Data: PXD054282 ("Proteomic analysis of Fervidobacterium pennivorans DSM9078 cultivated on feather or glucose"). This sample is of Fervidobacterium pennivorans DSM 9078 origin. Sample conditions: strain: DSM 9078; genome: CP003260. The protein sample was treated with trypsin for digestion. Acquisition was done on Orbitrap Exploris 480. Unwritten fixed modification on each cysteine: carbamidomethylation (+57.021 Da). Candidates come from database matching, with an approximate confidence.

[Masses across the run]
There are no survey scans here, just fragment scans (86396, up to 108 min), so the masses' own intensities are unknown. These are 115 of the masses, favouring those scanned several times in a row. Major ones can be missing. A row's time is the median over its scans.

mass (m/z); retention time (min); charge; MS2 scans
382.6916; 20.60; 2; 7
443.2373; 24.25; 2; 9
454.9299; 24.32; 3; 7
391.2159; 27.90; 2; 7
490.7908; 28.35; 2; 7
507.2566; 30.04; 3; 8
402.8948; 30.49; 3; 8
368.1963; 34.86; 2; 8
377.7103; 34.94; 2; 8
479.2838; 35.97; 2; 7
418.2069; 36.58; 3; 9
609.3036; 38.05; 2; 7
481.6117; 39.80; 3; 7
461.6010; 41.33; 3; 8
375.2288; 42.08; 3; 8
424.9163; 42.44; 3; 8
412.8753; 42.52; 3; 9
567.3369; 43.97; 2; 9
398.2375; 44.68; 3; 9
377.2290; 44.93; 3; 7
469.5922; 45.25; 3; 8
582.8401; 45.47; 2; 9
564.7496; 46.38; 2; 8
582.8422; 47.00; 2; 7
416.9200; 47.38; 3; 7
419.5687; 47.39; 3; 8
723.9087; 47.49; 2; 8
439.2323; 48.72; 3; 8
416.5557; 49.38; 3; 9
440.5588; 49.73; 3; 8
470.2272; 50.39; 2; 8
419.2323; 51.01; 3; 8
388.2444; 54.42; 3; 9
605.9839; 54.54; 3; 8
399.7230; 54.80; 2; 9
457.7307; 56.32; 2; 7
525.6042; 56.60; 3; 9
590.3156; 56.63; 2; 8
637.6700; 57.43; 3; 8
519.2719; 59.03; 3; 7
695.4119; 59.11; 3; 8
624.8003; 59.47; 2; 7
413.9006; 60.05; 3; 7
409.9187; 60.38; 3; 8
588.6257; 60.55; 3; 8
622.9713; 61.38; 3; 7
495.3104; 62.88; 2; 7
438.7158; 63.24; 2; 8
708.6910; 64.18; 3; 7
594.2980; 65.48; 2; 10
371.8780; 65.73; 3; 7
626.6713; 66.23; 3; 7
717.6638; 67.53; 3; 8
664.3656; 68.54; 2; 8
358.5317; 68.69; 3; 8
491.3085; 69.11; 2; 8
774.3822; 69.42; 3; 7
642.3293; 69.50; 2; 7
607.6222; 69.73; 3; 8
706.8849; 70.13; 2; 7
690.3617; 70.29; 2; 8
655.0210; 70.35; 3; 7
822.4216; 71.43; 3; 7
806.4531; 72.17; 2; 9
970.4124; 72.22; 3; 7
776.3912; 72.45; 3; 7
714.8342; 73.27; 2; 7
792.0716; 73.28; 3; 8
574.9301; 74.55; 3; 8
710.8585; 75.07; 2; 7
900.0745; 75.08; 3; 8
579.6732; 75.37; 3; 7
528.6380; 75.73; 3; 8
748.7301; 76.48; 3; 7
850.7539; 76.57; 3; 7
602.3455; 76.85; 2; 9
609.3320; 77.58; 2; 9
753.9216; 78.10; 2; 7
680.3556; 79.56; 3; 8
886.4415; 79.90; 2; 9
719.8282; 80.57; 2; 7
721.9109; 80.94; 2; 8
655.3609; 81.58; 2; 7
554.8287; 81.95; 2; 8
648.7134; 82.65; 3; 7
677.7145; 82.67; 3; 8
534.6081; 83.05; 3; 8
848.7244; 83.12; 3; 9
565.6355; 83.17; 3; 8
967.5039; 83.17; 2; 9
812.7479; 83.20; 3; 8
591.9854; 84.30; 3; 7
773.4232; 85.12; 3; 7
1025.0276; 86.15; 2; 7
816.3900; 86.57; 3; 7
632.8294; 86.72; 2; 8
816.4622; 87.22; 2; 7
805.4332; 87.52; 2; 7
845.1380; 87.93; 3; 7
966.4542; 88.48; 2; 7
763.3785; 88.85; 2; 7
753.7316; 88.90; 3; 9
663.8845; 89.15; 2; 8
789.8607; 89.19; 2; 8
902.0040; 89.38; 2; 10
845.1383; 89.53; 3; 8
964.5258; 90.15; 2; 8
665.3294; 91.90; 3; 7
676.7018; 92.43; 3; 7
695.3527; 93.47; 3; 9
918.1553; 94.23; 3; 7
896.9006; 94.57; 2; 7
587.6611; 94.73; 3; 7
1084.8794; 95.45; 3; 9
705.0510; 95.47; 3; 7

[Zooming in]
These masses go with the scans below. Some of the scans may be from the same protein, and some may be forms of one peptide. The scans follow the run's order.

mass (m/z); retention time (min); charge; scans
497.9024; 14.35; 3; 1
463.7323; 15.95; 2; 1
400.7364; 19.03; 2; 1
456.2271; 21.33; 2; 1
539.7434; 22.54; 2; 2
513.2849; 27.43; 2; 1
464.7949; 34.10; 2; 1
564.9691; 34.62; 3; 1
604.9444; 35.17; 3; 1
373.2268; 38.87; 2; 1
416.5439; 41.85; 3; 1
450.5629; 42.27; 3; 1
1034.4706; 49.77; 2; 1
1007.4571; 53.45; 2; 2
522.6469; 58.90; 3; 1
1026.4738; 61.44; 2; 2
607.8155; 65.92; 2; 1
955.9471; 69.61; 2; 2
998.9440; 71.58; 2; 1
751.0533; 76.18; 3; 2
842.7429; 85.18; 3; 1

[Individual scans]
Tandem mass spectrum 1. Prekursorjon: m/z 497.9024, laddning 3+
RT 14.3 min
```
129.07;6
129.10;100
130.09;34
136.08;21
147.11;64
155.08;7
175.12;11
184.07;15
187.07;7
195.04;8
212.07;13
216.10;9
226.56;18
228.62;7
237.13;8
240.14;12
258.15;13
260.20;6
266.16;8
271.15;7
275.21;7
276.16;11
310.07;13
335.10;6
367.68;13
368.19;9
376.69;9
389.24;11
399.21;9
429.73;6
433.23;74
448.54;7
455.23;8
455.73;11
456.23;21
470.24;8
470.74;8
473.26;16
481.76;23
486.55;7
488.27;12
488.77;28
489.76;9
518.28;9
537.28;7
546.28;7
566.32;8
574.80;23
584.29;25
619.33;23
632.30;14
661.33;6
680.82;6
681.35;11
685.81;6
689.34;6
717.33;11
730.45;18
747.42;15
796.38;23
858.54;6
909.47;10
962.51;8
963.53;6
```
ID: NNDGESQKTELEK
Estimated confidence: high, 99%
Not ruled out: none
Protein: GLUG motif-containing protein (Ferpe_1998, H9UEV3)
Explained peaks: 129.10 y1-H2O, 130.09 y1-NH3, 147.11 y1, 212.07 b2-NH3, 258.15 y2-H2O, 276.16 y2, 389.24 y3, 429.73 y7-NH3(2+), 481.76 y8(2+), 518.28 y4, 537.28 y9-H2O(2+), 546.28 y9(2+), 574.80 y10(2+), 619.33 y5, 632.30 y11(2+), 680.82 y12-NH3(2+), 689.34 y12(2+), 747.42 y6, 962.51 y8

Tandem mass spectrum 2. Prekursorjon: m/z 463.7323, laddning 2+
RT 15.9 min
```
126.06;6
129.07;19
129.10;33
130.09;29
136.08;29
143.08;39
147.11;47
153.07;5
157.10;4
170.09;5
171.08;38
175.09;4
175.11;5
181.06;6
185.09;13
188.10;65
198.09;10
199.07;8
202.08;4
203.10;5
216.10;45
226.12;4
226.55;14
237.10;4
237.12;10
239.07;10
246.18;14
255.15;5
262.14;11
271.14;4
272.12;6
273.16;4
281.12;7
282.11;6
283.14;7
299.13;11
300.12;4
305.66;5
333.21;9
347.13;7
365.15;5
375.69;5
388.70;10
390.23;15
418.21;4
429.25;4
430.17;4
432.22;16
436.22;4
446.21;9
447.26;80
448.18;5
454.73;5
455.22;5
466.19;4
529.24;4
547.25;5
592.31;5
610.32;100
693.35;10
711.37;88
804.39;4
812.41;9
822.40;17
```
ID: NTTYGGSVK
Estimated confidence: high, 99%
Not ruled out: none
Protein: GLUG motif-containing protein (Ferpe_1998, H9UEV3)
Explained peaks: 129.10 y1-H2O, 130.09 y1-NH3, 136.08 Y immonium, 147.11 y1, 175.11 TT-CO internal, 185.09 TT-H2O internal, 188.10 a2, 198.09 b2-H2O, 199.07 b2-NH3, 202.08 GGS internal, 203.10 TT internal, 216.10 b2, 246.18 y2, 299.13 b3-H2O, 300.12 b3-NH3, 305.66 y6(2+), 333.21 y3, 365.15 YGGS internal, 390.23 y4, 429.25 y5-H2O, 447.26 y5, 454.73 prec-H2O(2+), 455.22 prec-NH3(2+), 592.31 y6-H2O, 610.32 y6, 693.35 y7-H2O, 711.37 y7

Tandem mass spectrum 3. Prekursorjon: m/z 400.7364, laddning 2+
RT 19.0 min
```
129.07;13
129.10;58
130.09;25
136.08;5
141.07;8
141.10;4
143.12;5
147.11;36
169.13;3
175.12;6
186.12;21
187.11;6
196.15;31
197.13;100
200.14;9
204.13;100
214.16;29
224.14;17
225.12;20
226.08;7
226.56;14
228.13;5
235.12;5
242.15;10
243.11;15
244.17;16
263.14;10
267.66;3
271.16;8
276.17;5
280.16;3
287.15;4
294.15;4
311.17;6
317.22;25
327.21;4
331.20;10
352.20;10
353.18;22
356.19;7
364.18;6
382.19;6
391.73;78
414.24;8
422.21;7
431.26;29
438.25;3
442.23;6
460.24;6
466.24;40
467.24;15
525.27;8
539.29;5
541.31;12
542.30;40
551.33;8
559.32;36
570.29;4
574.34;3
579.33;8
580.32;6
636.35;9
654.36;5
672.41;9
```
ID: QLQNIGK
Estimated confidence: high, 99%
Not ruled out: none
Protein: GLUG motif-containing protein (Ferpe_1998, H9UEV3)
Explained peaks: 129.10 y1-H2O, 130.09 y1-NH3, 147.11 y1, 186.12 y2-H2O, 187.11 y2-NH3, 200.14 NI-CO internal, 204.13 y2, 214.16 a2, 224.14 b2-H2O, 225.12 b2-NH3, 228.13 NI internal, 242.15 b2, 243.11 QN internal, 280.16 y5(2+), 317.22 y3, 352.20 b3-H2O, 353.18 b3-NH3, 356.19 LQN internal, 391.73 prec-H2O(2+), 414.24 y4-NH3, 431.26 y4, 466.24 b4-H2O, 542.30 y5-NH3, 559.32 y5, 579.33 b5-H2O, 636.35 b6-H2O, 654.36 b6, 672.41 y6

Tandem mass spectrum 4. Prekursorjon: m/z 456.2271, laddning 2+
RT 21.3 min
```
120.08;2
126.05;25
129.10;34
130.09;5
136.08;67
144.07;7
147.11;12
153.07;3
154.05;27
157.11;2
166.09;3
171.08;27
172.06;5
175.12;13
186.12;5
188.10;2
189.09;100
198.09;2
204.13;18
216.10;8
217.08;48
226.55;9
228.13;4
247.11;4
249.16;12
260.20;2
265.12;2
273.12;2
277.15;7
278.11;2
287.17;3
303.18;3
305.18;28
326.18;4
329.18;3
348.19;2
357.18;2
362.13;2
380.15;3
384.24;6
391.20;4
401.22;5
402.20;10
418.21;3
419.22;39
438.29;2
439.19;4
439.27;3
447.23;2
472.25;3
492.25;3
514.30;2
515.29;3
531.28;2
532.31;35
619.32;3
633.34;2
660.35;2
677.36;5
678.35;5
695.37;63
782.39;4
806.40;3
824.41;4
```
ID: SEYLNTGK
Estimated confidence: high, 99%
Not ruled out: none
Protein: GLUG motif-containing protein (Ferpe_1998, H9UEV3)
Explained peaks: 129.10 y1-H2O, 130.09 y1-NH3, 136.08 Y immonium, 147.11 y1, 186.12 y2-H2O, 188.10 NT-CO internal, 189.09 a2, 198.09 NT-H2O internal, 204.13 y2, 216.10 NT internal, 217.08 b2, 228.13 LN internal, 249.16 YL-CO internal, 273.12 NTG internal, 277.15 YL internal, 287.17 y3-H2O, 305.18 y3, 329.18 LNT internal, 348.19 y6(2+), 362.13 b3-H2O, 380.15 b3, 391.20 YLN internal, 401.22 y4-H2O, 402.20 y4-NH3, 419.22 y4, 447.23 prec-H2O(2+), 492.25 YLNT internal, 514.30 y5-H2O, 515.29 y5-NH3, 532.31 y5, 677.36 y6-H2O, 695.37 y6, 806.40 y7-H2O, 824.41 y7

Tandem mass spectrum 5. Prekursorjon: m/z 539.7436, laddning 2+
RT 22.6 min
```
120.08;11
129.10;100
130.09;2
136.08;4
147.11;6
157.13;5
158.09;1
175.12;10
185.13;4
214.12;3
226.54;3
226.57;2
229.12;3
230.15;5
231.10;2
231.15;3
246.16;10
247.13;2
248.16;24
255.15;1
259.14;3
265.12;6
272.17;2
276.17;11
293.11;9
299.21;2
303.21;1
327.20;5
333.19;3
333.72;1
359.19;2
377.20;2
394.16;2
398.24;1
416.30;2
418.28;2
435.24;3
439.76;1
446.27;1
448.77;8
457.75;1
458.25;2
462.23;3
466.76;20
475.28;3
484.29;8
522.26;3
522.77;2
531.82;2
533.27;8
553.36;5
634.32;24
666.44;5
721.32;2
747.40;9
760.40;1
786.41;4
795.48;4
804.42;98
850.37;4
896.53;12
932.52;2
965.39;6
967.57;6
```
ID: IDEGNDYPR
Estimated confidence: fairly high, 90%
Not ruled out: none
Protein: GLUG motif-containing protein (Ferpe_1998, H9UEV3)
Explained peaks: 136.08 Y immonium, 158.09 y1-NH3, 175.12 y1, 229.12 b2, 255.15 y2-NH3, 272.17 y2, 435.24 y3, 721.32 y6, 850.37 y7, 965.39 y8

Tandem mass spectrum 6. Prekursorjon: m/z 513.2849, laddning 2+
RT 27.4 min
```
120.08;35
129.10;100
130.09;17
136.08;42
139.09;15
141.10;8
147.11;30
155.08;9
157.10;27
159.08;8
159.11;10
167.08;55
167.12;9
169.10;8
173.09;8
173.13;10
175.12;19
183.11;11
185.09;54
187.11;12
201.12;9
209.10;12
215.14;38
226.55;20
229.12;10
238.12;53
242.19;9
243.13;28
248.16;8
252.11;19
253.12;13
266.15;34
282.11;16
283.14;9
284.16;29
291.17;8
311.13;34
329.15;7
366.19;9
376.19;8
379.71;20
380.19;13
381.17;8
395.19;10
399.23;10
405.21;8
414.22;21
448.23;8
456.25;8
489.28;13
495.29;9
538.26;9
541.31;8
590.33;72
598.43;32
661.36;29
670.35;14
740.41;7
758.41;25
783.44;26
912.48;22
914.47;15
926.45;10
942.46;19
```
ID: IEIEHISGK
Estimated confidence: high, 99%
Not ruled out: none
Protein: Flavin-nucleotide-binding protein (Ferpe_1724, H9UE37)
Explained peaks: 129.10 y1-H2O, 130.09 y1-NH3, 147.11 y1, 187.11 y2-NH3, 215.14 a2, 243.13 b2, 291.17 y3, 541.31 y5, 670.35 y6, 783.44 y7, 912.48 y8

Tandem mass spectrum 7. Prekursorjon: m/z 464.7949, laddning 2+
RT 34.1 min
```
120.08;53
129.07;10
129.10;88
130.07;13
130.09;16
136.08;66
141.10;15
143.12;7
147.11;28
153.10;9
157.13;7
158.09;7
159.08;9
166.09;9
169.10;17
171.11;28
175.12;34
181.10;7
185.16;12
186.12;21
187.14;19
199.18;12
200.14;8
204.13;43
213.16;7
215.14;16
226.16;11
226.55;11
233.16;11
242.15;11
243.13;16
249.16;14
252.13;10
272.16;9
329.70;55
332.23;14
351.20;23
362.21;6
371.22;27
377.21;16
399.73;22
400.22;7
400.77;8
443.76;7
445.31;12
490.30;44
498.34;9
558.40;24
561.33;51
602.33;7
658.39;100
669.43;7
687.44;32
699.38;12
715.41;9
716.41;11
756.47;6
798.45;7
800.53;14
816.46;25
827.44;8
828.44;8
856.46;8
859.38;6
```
ID: GALELIGKK
Estimated confidence: fairly high, 85%
Not ruled out: none
Protein: Flavin-nucleotide-binding protein (Ferpe_1724, H9UE37)
Explained peaks: 129.07 b2, 129.10 y1-H2O, 130.09 y1-NH3, 147.11 y1, 242.15 b3, 332.23 y3, 400.77 y7(2+), 445.31 y4, 558.40 y5, 669.43 y6-H2O, 687.44 y6, 800.53 y7
Looks chimeric with: LGTPALTTR (2+, m/z 465.27): 171.11 b2, 175.12 y1, 272.16 b3, 377.21 y3, 490.30 y4, 561.33 y5, 658.39 y6, 816.46 y8

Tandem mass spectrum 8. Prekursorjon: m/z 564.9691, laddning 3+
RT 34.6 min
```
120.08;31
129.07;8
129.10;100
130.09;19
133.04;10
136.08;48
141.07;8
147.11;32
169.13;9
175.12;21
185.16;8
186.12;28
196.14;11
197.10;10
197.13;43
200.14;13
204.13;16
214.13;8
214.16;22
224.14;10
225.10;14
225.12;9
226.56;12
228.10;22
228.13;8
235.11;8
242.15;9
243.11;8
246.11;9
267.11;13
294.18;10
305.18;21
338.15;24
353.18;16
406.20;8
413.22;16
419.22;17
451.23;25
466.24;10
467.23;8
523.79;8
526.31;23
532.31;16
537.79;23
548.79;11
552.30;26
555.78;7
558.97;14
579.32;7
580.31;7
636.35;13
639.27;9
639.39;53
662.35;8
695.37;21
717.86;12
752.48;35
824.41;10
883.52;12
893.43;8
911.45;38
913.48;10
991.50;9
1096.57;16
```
Against scan 4, this peptide measures about 781.45 Da heavier. The peaks in common include scan 4's y1, y2, y3, y4, y5, y6 and y7.
ID: QLQNIGKSEYLNTGK
Estimated confidence: high, 99%
Not ruled out: none
Protein: GLUG motif-containing protein (Ferpe_1998, H9UEV3)
Explained peaks: 129.10 y1-H2O, 130.09 y1-NH3, 136.08 Y immonium, 147.11 y1, 186.12 y2-H2O, 204.13 y2, 214.16 a2, 224.14 b2-H2O, 225.12 b2-NH3, 242.15 b2, 305.18 y3, 353.18 b3-NH3, 406.20 EYL internal, 419.22 y4, 466.24 b4-H2O, 467.23 b4-NH3, 532.31 y5, 548.79 y10(2+), 558.97 prec-H2O(3+), 579.32 b5-H2O, 580.31 b5-NH3, 636.35 b6-H2O, 662.35 y12(2+), 695.37 y6, 717.86 y13-NH3(2+), 824.41 y7, 893.43 y8-H2O, 911.45 y8, 1096.57 y10

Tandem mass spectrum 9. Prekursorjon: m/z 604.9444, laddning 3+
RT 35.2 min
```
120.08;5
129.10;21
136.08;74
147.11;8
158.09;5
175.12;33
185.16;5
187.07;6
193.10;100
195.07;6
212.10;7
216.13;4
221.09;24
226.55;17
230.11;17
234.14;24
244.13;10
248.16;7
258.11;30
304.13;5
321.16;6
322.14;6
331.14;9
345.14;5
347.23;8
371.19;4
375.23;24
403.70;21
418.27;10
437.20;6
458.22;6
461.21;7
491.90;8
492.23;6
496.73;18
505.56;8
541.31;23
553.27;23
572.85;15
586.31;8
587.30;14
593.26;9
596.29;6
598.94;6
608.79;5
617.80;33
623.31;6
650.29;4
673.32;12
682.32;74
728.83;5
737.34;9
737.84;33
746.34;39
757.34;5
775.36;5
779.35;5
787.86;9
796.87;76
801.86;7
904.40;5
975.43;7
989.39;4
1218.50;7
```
ID: GYTQEELADRCDLSR
Estimated confidence: high, 99%
Not ruled out: none
Protein: Transcriptional regulator (Ferpe_1747, H9UE57)
Explained peaks: 136.08 Y immonium, 158.09 y1-NH3, 175.12 y1, 187.07 AD internal, 193.10 a2, 212.10 TQ-H2O internal, 221.09 b2, 230.11 TQ internal, 258.11 QE internal, 304.13 b3-H2O, 322.14 b3, 375.23 y3, 403.70 y6(2+), 461.21 y7(2+), 496.73 y8(2+), 553.27 y9(2+), 598.94 prec-H2O(3+), 608.79 y10-H2O(2+), 617.80 y10(2+), 650.29 y5, 673.32 y11-H2O(2+), 682.32 y11(2+), 737.34 y12-H2O(2+), 737.84 y12-NH3(2+), 746.34 y12(2+), 787.86 y13-H2O(2+), 796.87 y13(2+), 904.40 y7-NH3, 975.43 y8-NH3

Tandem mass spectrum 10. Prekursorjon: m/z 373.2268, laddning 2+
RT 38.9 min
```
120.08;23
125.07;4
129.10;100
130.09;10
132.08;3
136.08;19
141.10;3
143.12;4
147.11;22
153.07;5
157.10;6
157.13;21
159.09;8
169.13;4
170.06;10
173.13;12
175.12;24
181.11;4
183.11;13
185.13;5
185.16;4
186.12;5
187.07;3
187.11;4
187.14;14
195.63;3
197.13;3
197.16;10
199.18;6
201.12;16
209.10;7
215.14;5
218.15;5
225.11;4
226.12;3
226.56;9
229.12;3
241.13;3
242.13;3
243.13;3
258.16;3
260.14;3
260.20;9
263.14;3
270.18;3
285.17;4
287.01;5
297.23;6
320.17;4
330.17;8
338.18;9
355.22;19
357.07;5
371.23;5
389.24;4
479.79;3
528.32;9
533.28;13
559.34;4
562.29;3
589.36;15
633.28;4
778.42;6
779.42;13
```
ID: LSGLDIK
Estimated confidence: low, 45%
Not ruled out: VLGTDLK (very low, 15%)
More than one sequence is compatible with the scan.
Protein: Flavoprotein (Ferpe_0664, H9UB99), if the peptide is right
Explained peaks for the leading candidate: 129.10 y1-H2O, 130.09 y1-NH3, 147.11 y1, 173.13 a2, 183.11 b2-H2O, 201.12 b2, 260.20 y2, 371.23 b4

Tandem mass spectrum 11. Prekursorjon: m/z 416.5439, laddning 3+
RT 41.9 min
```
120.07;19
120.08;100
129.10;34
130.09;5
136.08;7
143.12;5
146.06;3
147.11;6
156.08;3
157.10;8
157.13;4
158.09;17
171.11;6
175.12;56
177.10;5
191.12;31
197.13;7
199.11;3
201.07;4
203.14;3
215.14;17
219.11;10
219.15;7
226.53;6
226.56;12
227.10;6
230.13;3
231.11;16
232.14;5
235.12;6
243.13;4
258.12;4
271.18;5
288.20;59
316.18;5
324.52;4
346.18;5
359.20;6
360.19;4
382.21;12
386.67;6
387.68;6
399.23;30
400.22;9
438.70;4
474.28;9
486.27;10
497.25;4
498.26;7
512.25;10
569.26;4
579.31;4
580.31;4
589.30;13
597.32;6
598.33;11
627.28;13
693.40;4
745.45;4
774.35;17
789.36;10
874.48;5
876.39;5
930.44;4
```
ID: AFVGVFDGNGHK
Estimated confidence: medium, 80%
Not ruled out: none
Protein: GLUG motif-containing protein (Ferpe_1998, H9UEV3), if the peptide is right
Explained peaks: 120.08 F immonium, 129.10 y1-H2O, 130.09 y1-NH3, 147.11 y1, 191.12 a2, 219.11 b2, 387.68 y7(2+), 474.28 b5, 512.25 y5, 627.28 y6, 774.35 y7, 930.44 y9

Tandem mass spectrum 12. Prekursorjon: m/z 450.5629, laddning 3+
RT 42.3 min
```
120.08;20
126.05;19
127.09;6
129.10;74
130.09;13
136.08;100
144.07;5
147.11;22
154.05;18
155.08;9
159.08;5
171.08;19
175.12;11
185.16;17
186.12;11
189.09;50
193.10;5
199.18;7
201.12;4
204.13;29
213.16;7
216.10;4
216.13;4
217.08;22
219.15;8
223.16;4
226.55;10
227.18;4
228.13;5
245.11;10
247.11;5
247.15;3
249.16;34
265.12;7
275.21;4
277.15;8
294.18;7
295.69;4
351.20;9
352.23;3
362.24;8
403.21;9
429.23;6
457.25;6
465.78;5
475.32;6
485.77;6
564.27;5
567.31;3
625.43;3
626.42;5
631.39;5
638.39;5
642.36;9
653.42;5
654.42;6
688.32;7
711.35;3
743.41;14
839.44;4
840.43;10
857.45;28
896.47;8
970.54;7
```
Against scan 4, this peptide measures about 438.23 Da heavier. Shared peaks include that scan's b2 and y1. Moved by the same mass, divided by the ion's charge: scan 4's y2 to 642.36 (y5 here), y3 to 743.41 (y6 here), y4 to 857.45 (y7 here), y5 to 970.54 (y8 here), y6(2+) to 567.31 (y9(2+) here).
ID: SEYLNTGKYFK
Estimated confidence: high, 99%
Not ruled out: none
Protein: GLUG motif-containing protein (Ferpe_1998, H9UEV3)
Explained peaks: 120.08 F immonium, 129.10 y1-H2O, 130.09 y1-NH3, 136.08 Y immonium, 147.11 y1, 159.08 TG internal, 186.12 GK internal, 189.09 a2, 216.10 NT internal, 217.08 b2, 228.13 LN internal, 277.15 y2-NH3, 294.18 y2, 429.23 y7(2+), 457.25 y3, 485.77 y8(2+), 567.31 y9(2+), 642.36 y5, 743.41 y6, 839.44 y7-H2O, 840.43 y7-NH3, 857.45 y7, 970.54 y8
Looks chimeric with: IKLVEEYLSKK (3+, m/z 450.61): 275.21 y2, 362.24 y3, 475.32 y4, 638.39 y5, 896.47 y7

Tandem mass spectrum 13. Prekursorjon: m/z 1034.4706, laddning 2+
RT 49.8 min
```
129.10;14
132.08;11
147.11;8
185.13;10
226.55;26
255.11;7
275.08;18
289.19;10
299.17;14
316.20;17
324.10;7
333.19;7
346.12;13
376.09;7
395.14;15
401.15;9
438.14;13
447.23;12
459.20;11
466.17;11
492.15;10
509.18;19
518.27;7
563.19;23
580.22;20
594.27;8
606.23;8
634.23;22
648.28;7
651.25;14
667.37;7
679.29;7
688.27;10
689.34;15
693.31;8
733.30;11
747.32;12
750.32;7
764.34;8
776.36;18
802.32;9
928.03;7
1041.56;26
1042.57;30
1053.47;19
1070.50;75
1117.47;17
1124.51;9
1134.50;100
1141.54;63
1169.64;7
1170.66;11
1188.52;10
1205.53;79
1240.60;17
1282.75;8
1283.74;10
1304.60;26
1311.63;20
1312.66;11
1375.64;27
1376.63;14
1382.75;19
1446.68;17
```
ID: IANCYAAVAPNM(ox)SGNANWK
Estimated confidence: high, 99%
Not ruled out: none
Protein: GLUG motif-containing protein (Ferpe_1998, H9UEV3)
Explained peaks: 129.10 y1-H2O, 147.11 y1, 185.13 b2, 299.17 b3, 333.19 y2, 346.12 ANC internal, 395.14 CYA internal, 438.14 NCY internal, 447.23 y3, 459.20 b4, 466.17 CYAA internal, 518.27 y4, 594.27 y11-H2O(2+), 689.34 y6, 693.31 b6, 747.32 b7-NH3, 764.34 b7, 776.36 y7, 1070.50 y10-CH4SO, 1117.47 y10-NH3, 1134.50 y10, 1141.54 y11-CH4SO, 1188.52 y11-NH3, 1205.53 y11, 1240.60 y12-CH4SO, 1304.60 y12, 1375.64 y13, 1446.68 y14

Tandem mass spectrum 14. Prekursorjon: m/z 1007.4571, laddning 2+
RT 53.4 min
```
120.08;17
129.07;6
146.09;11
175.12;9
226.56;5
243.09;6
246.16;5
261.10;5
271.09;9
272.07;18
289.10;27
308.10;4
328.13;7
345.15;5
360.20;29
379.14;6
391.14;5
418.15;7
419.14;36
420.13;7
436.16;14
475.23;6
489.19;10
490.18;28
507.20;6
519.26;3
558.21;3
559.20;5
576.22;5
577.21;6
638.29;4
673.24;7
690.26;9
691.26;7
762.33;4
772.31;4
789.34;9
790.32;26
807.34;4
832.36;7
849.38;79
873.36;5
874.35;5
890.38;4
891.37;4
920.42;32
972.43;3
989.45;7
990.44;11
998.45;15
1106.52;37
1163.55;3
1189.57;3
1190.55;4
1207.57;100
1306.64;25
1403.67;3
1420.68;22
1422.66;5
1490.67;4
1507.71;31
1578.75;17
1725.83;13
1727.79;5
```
ID: QCFASNVTVSAPNYDNAR
Estimated confidence: high, 99%
Not ruled out: none
Protein: GLUG motif-containing protein (Ferpe_1998, H9UEV3)
Explained peaks: 120.08 F immonium, 175.12 y1, 246.16 y2, 261.10 a2, 271.09 b2-H2O, 272.07 b2-NH3, 289.10 b2, 308.10 CF internal, 360.20 y3, 379.14 CFA internal, 418.15 b3-H2O, 419.14 b3-NH3, 436.16 b3, 475.23 y4, 489.19 b4-H2O, 490.18 b4-NH3, 507.20 b4, 576.22 b5-H2O, 577.21 b5-NH3, 638.29 y5, 690.26 b6-H2O, 691.26 b6-NH3, 789.34 b7-H2O, 790.32 b7-NH3, 807.34 b7, 832.36 y7-NH3, 849.38 y7, 890.38 b8-H2O, 891.37 b8-NH3, 920.42 y8, 989.45 b9-H2O, 990.44 b9-NH3, 998.45 prec-H2O(2+), 1106.52 y10, 1189.57 y11-H2O, 1190.55 y11-NH3, 1207.57 y11, 1306.64 y12, 1403.67 y13-NH3, 1420.68 y13, 1507.71 y14, 1578.75 y15, 1725.83 y16

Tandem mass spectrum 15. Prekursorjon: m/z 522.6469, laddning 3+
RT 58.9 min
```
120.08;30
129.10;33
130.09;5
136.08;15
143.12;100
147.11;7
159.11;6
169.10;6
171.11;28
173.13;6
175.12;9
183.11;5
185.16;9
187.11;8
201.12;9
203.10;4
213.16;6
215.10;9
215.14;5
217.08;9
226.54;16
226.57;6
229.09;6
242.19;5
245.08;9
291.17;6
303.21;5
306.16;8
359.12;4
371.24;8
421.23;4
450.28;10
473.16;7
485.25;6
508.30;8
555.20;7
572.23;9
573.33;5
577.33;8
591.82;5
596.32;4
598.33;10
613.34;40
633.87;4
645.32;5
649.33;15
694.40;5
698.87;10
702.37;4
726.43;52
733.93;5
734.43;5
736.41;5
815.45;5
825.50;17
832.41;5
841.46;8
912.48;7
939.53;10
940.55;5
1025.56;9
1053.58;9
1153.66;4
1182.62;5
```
Relative to scan 6, the neutral mass is about 540.36 Da heavier. Recurring here: scan 6's y1, y3 and y8.
ID: VSIIKIEIEHISGK
Estimated confidence: fairly high, 90%
Not ruled out: none
Protein: Flavin-nucleotide-binding protein (Ferpe_1724, H9UE37)
Explained peaks: 129.10 y1-H2O, 130.09 y1-NH3, 147.11 y1, 159.11 a2, 169.10 b2-H2O, 187.11 b2, 291.17 y3, 573.33 b10-NH3(2+), 577.33 y10(2+), 633.87 y11(2+), 733.93 y13(2+), 734.43 y13(2+) iso1, 912.48 y8, 1025.56 y9, 1153.66 y10

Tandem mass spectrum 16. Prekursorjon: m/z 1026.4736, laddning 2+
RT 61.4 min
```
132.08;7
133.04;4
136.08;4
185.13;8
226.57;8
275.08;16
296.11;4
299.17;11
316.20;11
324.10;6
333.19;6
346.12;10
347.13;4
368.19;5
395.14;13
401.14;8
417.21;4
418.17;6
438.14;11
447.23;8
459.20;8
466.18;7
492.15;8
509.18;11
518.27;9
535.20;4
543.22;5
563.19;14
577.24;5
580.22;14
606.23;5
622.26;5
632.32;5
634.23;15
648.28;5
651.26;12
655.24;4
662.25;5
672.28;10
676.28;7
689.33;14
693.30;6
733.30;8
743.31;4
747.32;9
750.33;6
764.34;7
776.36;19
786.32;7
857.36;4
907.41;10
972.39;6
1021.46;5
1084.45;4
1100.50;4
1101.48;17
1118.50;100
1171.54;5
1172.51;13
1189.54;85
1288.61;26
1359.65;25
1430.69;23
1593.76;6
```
Against scan 13, this peptide measures about 15.99 Da lighter. The peaks in common include that scan's b4, b6, b7, y2, y3, y4, y6 and y7. Moved by the same mass: scan 13's y10 to 1118.50, y11 to 1189.54, y12 to 1288.61, y13 to 1359.65, y14 to 1430.69.
ID: IANCYAAVAPNMSGNANWK
Estimated confidence: high, 99%
Not ruled out: none
Protein: GLUG motif-containing protein (Ferpe_1998, H9UEV3)
Explained peaks: 133.04 C(cam) immonium, 136.08 Y immonium, 185.13 b2, 275.08 NC internal, 296.11 CY-CO internal, 299.17 b3, 324.10 CY internal, 333.19 y2, 346.12 ANC internal, 395.14 CYA internal, 438.14 NCY internal, 447.23 y3, 459.20 b4, 466.18 CYAA internal, 509.18 ANCY internal, 518.27 y4, 622.26 b5, 632.32 y5, 676.28 b6-NH3, 689.33 y6, 693.30 b6, 747.32 b7-NH3, 764.34 b7, 776.36 y7, 907.41 y8, 1021.46 y9, 1100.50 y10-H2O, 1101.48 y10-NH3, 1118.50 y10, 1171.54 y11-H2O, 1172.51 y11-NH3, 1189.54 y11, 1288.61 y12, 1359.65 y13, 1430.69 y14, 1593.76 y15

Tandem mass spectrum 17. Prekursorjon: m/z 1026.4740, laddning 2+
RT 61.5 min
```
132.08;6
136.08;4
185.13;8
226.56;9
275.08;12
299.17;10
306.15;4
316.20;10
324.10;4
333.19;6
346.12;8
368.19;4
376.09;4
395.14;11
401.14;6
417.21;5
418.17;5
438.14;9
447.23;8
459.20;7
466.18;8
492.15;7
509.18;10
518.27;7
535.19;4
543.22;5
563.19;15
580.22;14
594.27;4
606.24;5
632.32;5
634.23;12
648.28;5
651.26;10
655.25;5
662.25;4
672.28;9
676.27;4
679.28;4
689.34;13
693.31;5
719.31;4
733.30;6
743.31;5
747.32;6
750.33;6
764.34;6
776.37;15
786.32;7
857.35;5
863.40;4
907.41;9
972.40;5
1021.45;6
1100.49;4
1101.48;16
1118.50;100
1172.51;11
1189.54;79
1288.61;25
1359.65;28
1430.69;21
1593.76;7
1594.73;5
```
The same precursor as scan 16 and at about the same time. The peaks in common include that scan's y8, y9, y10, y11, y12, y13, y14 and y15.
ID: IANCYAAVAPNMSGNANWK
Estimated confidence: high, 99%
Not ruled out: none
Protein: GLUG motif-containing protein (Ferpe_1998, H9UEV3)
Explained peaks: 136.08 Y immonium, 185.13 b2, 275.08 NC internal, 299.17 b3, 306.15 YAA internal, 324.10 CY internal, 333.19 y2, 346.12 ANC internal, 395.14 CYA internal, 438.14 NCY internal, 447.23 y3, 459.20 b4, 466.18 CYAA internal, 509.18 ANCY internal, 518.27 y4, 632.32 y5, 676.27 b6-NH3, 689.34 y6, 693.31 b6, 764.34 b7, 776.37 y7, 907.41 y8, 1021.45 y9, 1100.49 y10-H2O, 1101.48 y10-NH3, 1118.50 y10, 1172.51 y11-NH3, 1189.54 y11, 1288.61 y12, 1359.65 y13, 1430.69 y14, 1593.76 y15

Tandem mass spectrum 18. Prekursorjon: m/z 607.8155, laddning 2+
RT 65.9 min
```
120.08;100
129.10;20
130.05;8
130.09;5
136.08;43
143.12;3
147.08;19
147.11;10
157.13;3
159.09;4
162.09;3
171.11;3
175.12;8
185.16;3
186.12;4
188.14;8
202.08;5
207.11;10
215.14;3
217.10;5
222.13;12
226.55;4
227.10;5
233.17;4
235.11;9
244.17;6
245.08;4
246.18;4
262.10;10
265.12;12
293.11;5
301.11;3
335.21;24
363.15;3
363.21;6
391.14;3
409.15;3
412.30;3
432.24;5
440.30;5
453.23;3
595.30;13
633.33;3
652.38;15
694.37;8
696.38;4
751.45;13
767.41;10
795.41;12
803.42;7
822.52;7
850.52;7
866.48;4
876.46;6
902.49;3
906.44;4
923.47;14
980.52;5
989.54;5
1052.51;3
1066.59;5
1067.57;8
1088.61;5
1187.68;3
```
ID: FSNVCFTIVK
Estimated confidence: high, 99%
Not ruled out: none
Protein: Flavin-nucleotide-binding protein (Ferpe_1724, H9UE37)
Explained peaks: 120.08 F immonium, 129.10 y1-H2O, 130.09 y1-NH3, 147.11 y1, 207.11 a2, 235.11 b2, 246.18 y2, 391.14 CFT-H2O internal, 409.15 CFT internal, 767.41 y6, 866.48 y7, 980.52 y8
Looks chimeric with: FDDNAAVVLDKFNQPK (3+, m/z 607.64): 244.17 y2, 633.33 y5, 876.46 y7, 989.54 y8, 1088.61 y9, 1187.68 y10

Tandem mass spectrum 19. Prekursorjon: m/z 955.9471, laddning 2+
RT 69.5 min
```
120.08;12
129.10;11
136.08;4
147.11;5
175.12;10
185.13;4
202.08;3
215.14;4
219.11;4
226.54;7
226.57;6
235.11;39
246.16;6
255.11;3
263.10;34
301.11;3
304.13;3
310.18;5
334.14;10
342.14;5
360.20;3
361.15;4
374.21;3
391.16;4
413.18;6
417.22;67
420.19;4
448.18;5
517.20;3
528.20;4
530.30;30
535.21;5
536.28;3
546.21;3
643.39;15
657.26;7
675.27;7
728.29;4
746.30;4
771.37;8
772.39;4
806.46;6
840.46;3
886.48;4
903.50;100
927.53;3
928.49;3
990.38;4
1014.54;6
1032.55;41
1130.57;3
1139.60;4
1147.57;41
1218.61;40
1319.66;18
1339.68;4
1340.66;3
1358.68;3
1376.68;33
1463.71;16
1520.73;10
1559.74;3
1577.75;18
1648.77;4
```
ID: DFAGGSGTADEPYLIGNAR
Estimated confidence: high, 99%
Not ruled out: none
Protein: GLUG motif-containing protein (Ferpe_1998, H9UEV3)
Explained peaks: 120.08 F immonium, 136.08 Y immonium, 175.12 y1, 202.08 GGS internal, 219.11 FA internal, 235.11 a2, 246.16 y2, 263.10 b2, 334.14 b3, 360.20 y3, 391.16 b4, 417.22 y4, 420.19 a5, 448.18 b5, 517.20 b6-H2O, 530.30 y5, 535.21 b6, 643.39 y6, 806.46 y7, 886.48 y8-NH3, 903.50 y8, 990.38 b11-H2O, 1014.54 y9-H2O, 1032.55 y9, 1147.57 y10, 1218.61 y11, 1319.66 y12, 1358.68 y13-H2O, 1376.68 y13, 1463.71 y14, 1520.73 y15, 1559.74 y16-H2O, 1577.75 y16

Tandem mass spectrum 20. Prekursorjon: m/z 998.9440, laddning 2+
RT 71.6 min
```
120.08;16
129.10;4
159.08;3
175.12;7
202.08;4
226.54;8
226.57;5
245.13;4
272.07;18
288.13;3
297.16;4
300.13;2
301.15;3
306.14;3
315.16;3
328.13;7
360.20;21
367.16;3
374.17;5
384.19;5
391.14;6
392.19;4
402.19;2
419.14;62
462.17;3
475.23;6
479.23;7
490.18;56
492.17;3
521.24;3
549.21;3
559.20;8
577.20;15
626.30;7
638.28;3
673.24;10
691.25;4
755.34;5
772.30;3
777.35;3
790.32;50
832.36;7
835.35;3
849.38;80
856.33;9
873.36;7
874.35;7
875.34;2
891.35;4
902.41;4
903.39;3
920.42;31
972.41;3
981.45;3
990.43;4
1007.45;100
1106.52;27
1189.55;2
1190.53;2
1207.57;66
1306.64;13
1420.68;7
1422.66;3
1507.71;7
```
Compared with scan 14, the neutral mass is about 17.03 Da lighter. The peaks in common include scan 14's y5, y7, y8, y10, y11, y12, y13 and y14. Shifted by that mass: that scan's b2 to 272.07, b3 to 419.14, b4 to 490.18, b7 to 790.32.
ID: (pyro)-QCFASNVTVSAPNYDNAR
Estimated confidence: high, 99%
Not ruled out: none
Protein: GLUG motif-containing protein (Ferpe_1998, H9UEV3)
Explained peaks: 120.08 F immonium, 159.08 AS internal, 175.12 y1, 202.08 SN internal, 272.07 b2, 288.13 FAS-H2O internal, 297.16 NVT-H2O internal, 306.14 FAS internal, 315.16 NVT internal, 360.20 y3, 391.14 a3, 419.14 b3, 475.23 y4, 490.18 b4, 549.21 a5, 559.20 b5-H2O, 577.20 b5, 638.28 y5, 673.24 b6-H2O, 691.25 b6, 772.30 b7-H2O, 790.32 b7, 832.36 y7-NH3, 849.38 y7, 873.36 b8-H2O, 874.35 b8-NH3, 902.41 y8-H2O, 903.39 y8-NH3, 920.42 y8, 972.41 b9-H2O, 990.43 b9, 1007.45 y9, 1106.52 y10, 1189.55 y11-H2O, 1190.53 y11-NH3, 1207.57 y11, 1306.64 y12, 1420.68 y13, 1507.71 y14

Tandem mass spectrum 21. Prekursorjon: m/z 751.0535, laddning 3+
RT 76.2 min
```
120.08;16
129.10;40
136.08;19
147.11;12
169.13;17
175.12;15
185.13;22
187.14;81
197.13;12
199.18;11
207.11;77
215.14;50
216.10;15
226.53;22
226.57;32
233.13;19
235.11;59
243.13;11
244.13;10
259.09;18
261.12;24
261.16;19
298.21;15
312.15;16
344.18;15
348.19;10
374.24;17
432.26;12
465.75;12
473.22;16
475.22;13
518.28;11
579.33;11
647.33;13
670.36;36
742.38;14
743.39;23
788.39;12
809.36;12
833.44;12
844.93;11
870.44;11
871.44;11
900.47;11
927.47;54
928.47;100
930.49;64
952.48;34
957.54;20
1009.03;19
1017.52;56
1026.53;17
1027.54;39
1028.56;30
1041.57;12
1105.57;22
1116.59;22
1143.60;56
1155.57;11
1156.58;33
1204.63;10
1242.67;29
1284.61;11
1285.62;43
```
ID: SFISQLESDKVSPSVETLER
Estimated confidence: high, 99%
Not ruled out: none
Protein: Transcriptional regulator (Ferpe_1747, H9UE57)
Explained peaks: 120.08 F immonium, 175.12 y1, 207.11 a2, 235.11 b2, 348.19 b3, 465.75 y8(2+), 518.28 y4, 647.33 y5, 788.39 y14(2+), 833.44 y7, 844.93 y15(2+), 930.49 y8, 952.48 y17(2+), 1009.03 y18(2+), 1017.52 y9, 1116.59 y10
Looks chimeric with: TLEEVGQYFGVTR (2+, m/z 749.88): 215.14 b2, 344.18 b3, 432.26 y4, 473.22 b4, 742.38 y6, 870.44 y7, 927.47 y8, 1026.53 y9, 1284.61 y11

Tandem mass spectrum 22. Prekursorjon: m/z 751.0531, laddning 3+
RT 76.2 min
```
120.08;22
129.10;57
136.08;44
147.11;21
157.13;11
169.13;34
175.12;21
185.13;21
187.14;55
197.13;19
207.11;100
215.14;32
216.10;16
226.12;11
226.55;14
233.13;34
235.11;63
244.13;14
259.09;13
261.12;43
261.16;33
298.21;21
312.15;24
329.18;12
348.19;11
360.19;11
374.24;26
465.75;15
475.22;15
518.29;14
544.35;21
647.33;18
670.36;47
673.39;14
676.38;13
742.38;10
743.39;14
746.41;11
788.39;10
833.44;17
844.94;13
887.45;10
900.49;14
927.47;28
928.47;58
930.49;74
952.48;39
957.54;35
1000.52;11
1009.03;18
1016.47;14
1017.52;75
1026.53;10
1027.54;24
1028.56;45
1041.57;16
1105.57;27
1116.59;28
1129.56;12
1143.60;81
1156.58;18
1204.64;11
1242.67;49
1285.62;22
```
Same precursor as scan 21 and at about the same time. The peaks in common include that scan's y8, y8(2+), y9, y10, y14(2+), y15(2+), y17(2+) and y18(2+).
ID: SFISQLESDKVSPSVETLER
Estimated confidence: high, 99%
Not ruled out: none
Protein: Transcriptional regulator (Ferpe_1747, H9UE57)
Explained peaks: 120.08 F immonium, 175.12 y1, 207.11 a2, 235.11 b2, 329.18 ISQ internal, 348.19 b3, 465.75 y8(2+), 518.29 y4, 647.33 y5, 746.41 y6, 788.39 y14(2+), 833.44 y7, 844.94 y15(2+), 930.49 y8, 952.48 y17(2+), 1000.52 y18-NH3(2+), 1009.03 y18(2+), 1017.52 y9, 1116.59 y10
Looks chimeric with: YPVDAGNLEGILNK (2+, m/z 751.90): 147.11 y1, 261.12 b2, 261.16 y2, 360.19 b3, 374.24 y3, 475.22 b4, 544.35 y5, 673.39 y6, 957.54 y9, 1016.47 b10, 1129.56 b11, 1143.60 y11, 1242.67 y12

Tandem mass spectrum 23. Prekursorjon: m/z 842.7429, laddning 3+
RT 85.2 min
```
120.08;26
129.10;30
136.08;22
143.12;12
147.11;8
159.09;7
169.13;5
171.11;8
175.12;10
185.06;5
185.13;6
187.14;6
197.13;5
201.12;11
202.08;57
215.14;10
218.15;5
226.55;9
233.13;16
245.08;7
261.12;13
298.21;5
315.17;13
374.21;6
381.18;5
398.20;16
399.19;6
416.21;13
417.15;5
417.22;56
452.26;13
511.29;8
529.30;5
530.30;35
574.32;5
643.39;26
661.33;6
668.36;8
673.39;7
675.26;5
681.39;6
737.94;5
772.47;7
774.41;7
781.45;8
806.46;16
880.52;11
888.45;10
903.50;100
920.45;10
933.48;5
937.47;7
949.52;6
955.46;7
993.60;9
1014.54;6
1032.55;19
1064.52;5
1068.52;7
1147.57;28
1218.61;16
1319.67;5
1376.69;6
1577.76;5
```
Compared with scan 19, this peptide measures about 615.33 Da heavier. Recurring here: that scan's y7, y8, y9, y10, y11, y12, y13 and y16.
ID: SNITLSDFAGGSGTADEPYLIGNAR
Estimated confidence: high, 99%
Not ruled out: none
Protein: GLUG motif-containing protein (Ferpe_1998, H9UEV3)
Explained peaks: 120.08 F immonium, 136.08 Y immonium, 143.12 IG-CO internal, 171.11 IG internal, 175.12 y1, 185.06 b2-NH3, 187.14 IT-CO internal, 197.13 IT-H2O internal, 201.12 LS internal, 202.08 b2, 215.14 IT internal, 233.13 PY-CO internal, 245.08 DE internal, 261.12 PY internal, 315.17 b3, 374.21 PYL internal, 398.20 b4-H2O, 399.19 b4-NH3, 416.21 b4, 417.22 y4, 452.26 y8(2+), 511.29 b5-H2O, 529.30 b5, 530.30 y5, 643.39 y6, 806.46 y7, 903.50 y8, 1014.54 y9-H2O, 1032.55 y9, 1147.57 y10, 1218.61 y11, 1319.67 y12, 1376.69 y13, 1577.76 y16

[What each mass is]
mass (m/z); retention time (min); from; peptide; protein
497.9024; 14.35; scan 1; NNDGESQKTELEK; GLUG motif-containing protein (H9UEV3)
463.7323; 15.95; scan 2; NTTYGGSVK; GLUG motif-containing protein (H9UEV3)
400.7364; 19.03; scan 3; QLQNIGK; GLUG motif-containing protein (H9UEV3)
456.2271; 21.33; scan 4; SEYLNTGK; GLUG motif-containing protein (H9UEV3)
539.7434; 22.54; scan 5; IDEGNDYPR; GLUG motif-containing protein (H9UEV3)
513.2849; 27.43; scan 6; IEIEHISGK; Flavin-nucleotide-binding protein (H9UE37)
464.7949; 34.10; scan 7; GALELIGKK; Flavin-nucleotide-binding protein (H9UE37)
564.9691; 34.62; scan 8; QLQNIGKSEYLNTGK; GLUG motif-containing protein (H9UEV3)
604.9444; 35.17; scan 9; GYTQEELADRCDLSR; Transcriptional regulator (H9UE57)
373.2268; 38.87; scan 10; LSGLDIK (only a guess); Flavoprotein (H9UB99), if the peptide is right
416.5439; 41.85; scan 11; AFVGVFDGNGHK (uncertain); GLUG motif-containing protein (H9UEV3), if the peptide is right
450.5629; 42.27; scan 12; SEYLNTGKYFK; GLUG motif-containing protein (H9UEV3)
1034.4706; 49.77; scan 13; IANCYAAVAPNM(ox)SGNANWK; GLUG motif-containing protein (H9UEV3)
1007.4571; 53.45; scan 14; QCFASNVTVSAPNYDNAR; GLUG motif-containing protein (H9UEV3)
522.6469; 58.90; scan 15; VSIIKIEIEHISGK; Flavin-nucleotide-binding protein (H9UE37)
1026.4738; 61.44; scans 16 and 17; IANCYAAVAPNMSGNANWK; GLUG motif-containing protein (H9UEV3)
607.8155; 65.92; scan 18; FSNVCFTIVK; Flavin-nucleotide-binding protein (H9UE37)
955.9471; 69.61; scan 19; DFAGGSGTADEPYLIGNAR; GLUG motif-containing protein (H9UEV3)
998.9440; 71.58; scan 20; (pyro)-QCFASNVTVSAPNYDNAR; GLUG motif-containing protein (H9UEV3)
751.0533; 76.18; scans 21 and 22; SFISQLESDKVSPSVETLER; Transcriptional regulator (H9UE57)
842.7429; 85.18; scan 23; SNITLSDFAGGSGTADEPYLIGNAR; GLUG motif-containing protein (H9UEV3)

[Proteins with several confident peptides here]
- Scans 1, 2, 3, 4, 5, 8, 12, 13, 14, 16, 17, 19, 20 and 23: 11 peptides of GLUG motif-containing protein (Ferpe_1998, H9UEV3). These scans cover residues 434-489, 620-637, 684-711 and 772-780 of its 785 residues. Scan 11 may belong here too.
- Scans 6, 7, 15 and 18: 4 peptides of Flavin-nucleotide-binding protein (Ferpe_1724, H9UE37). These scans cover residues 70-79, 112-120 and 139-152 of its 156 residues.
- Scans 9, 21 and 22: 2 peptides of Transcriptional regulator (Ferpe_1747, H9UE57). These scans cover residues 15-49 of its 175 residues.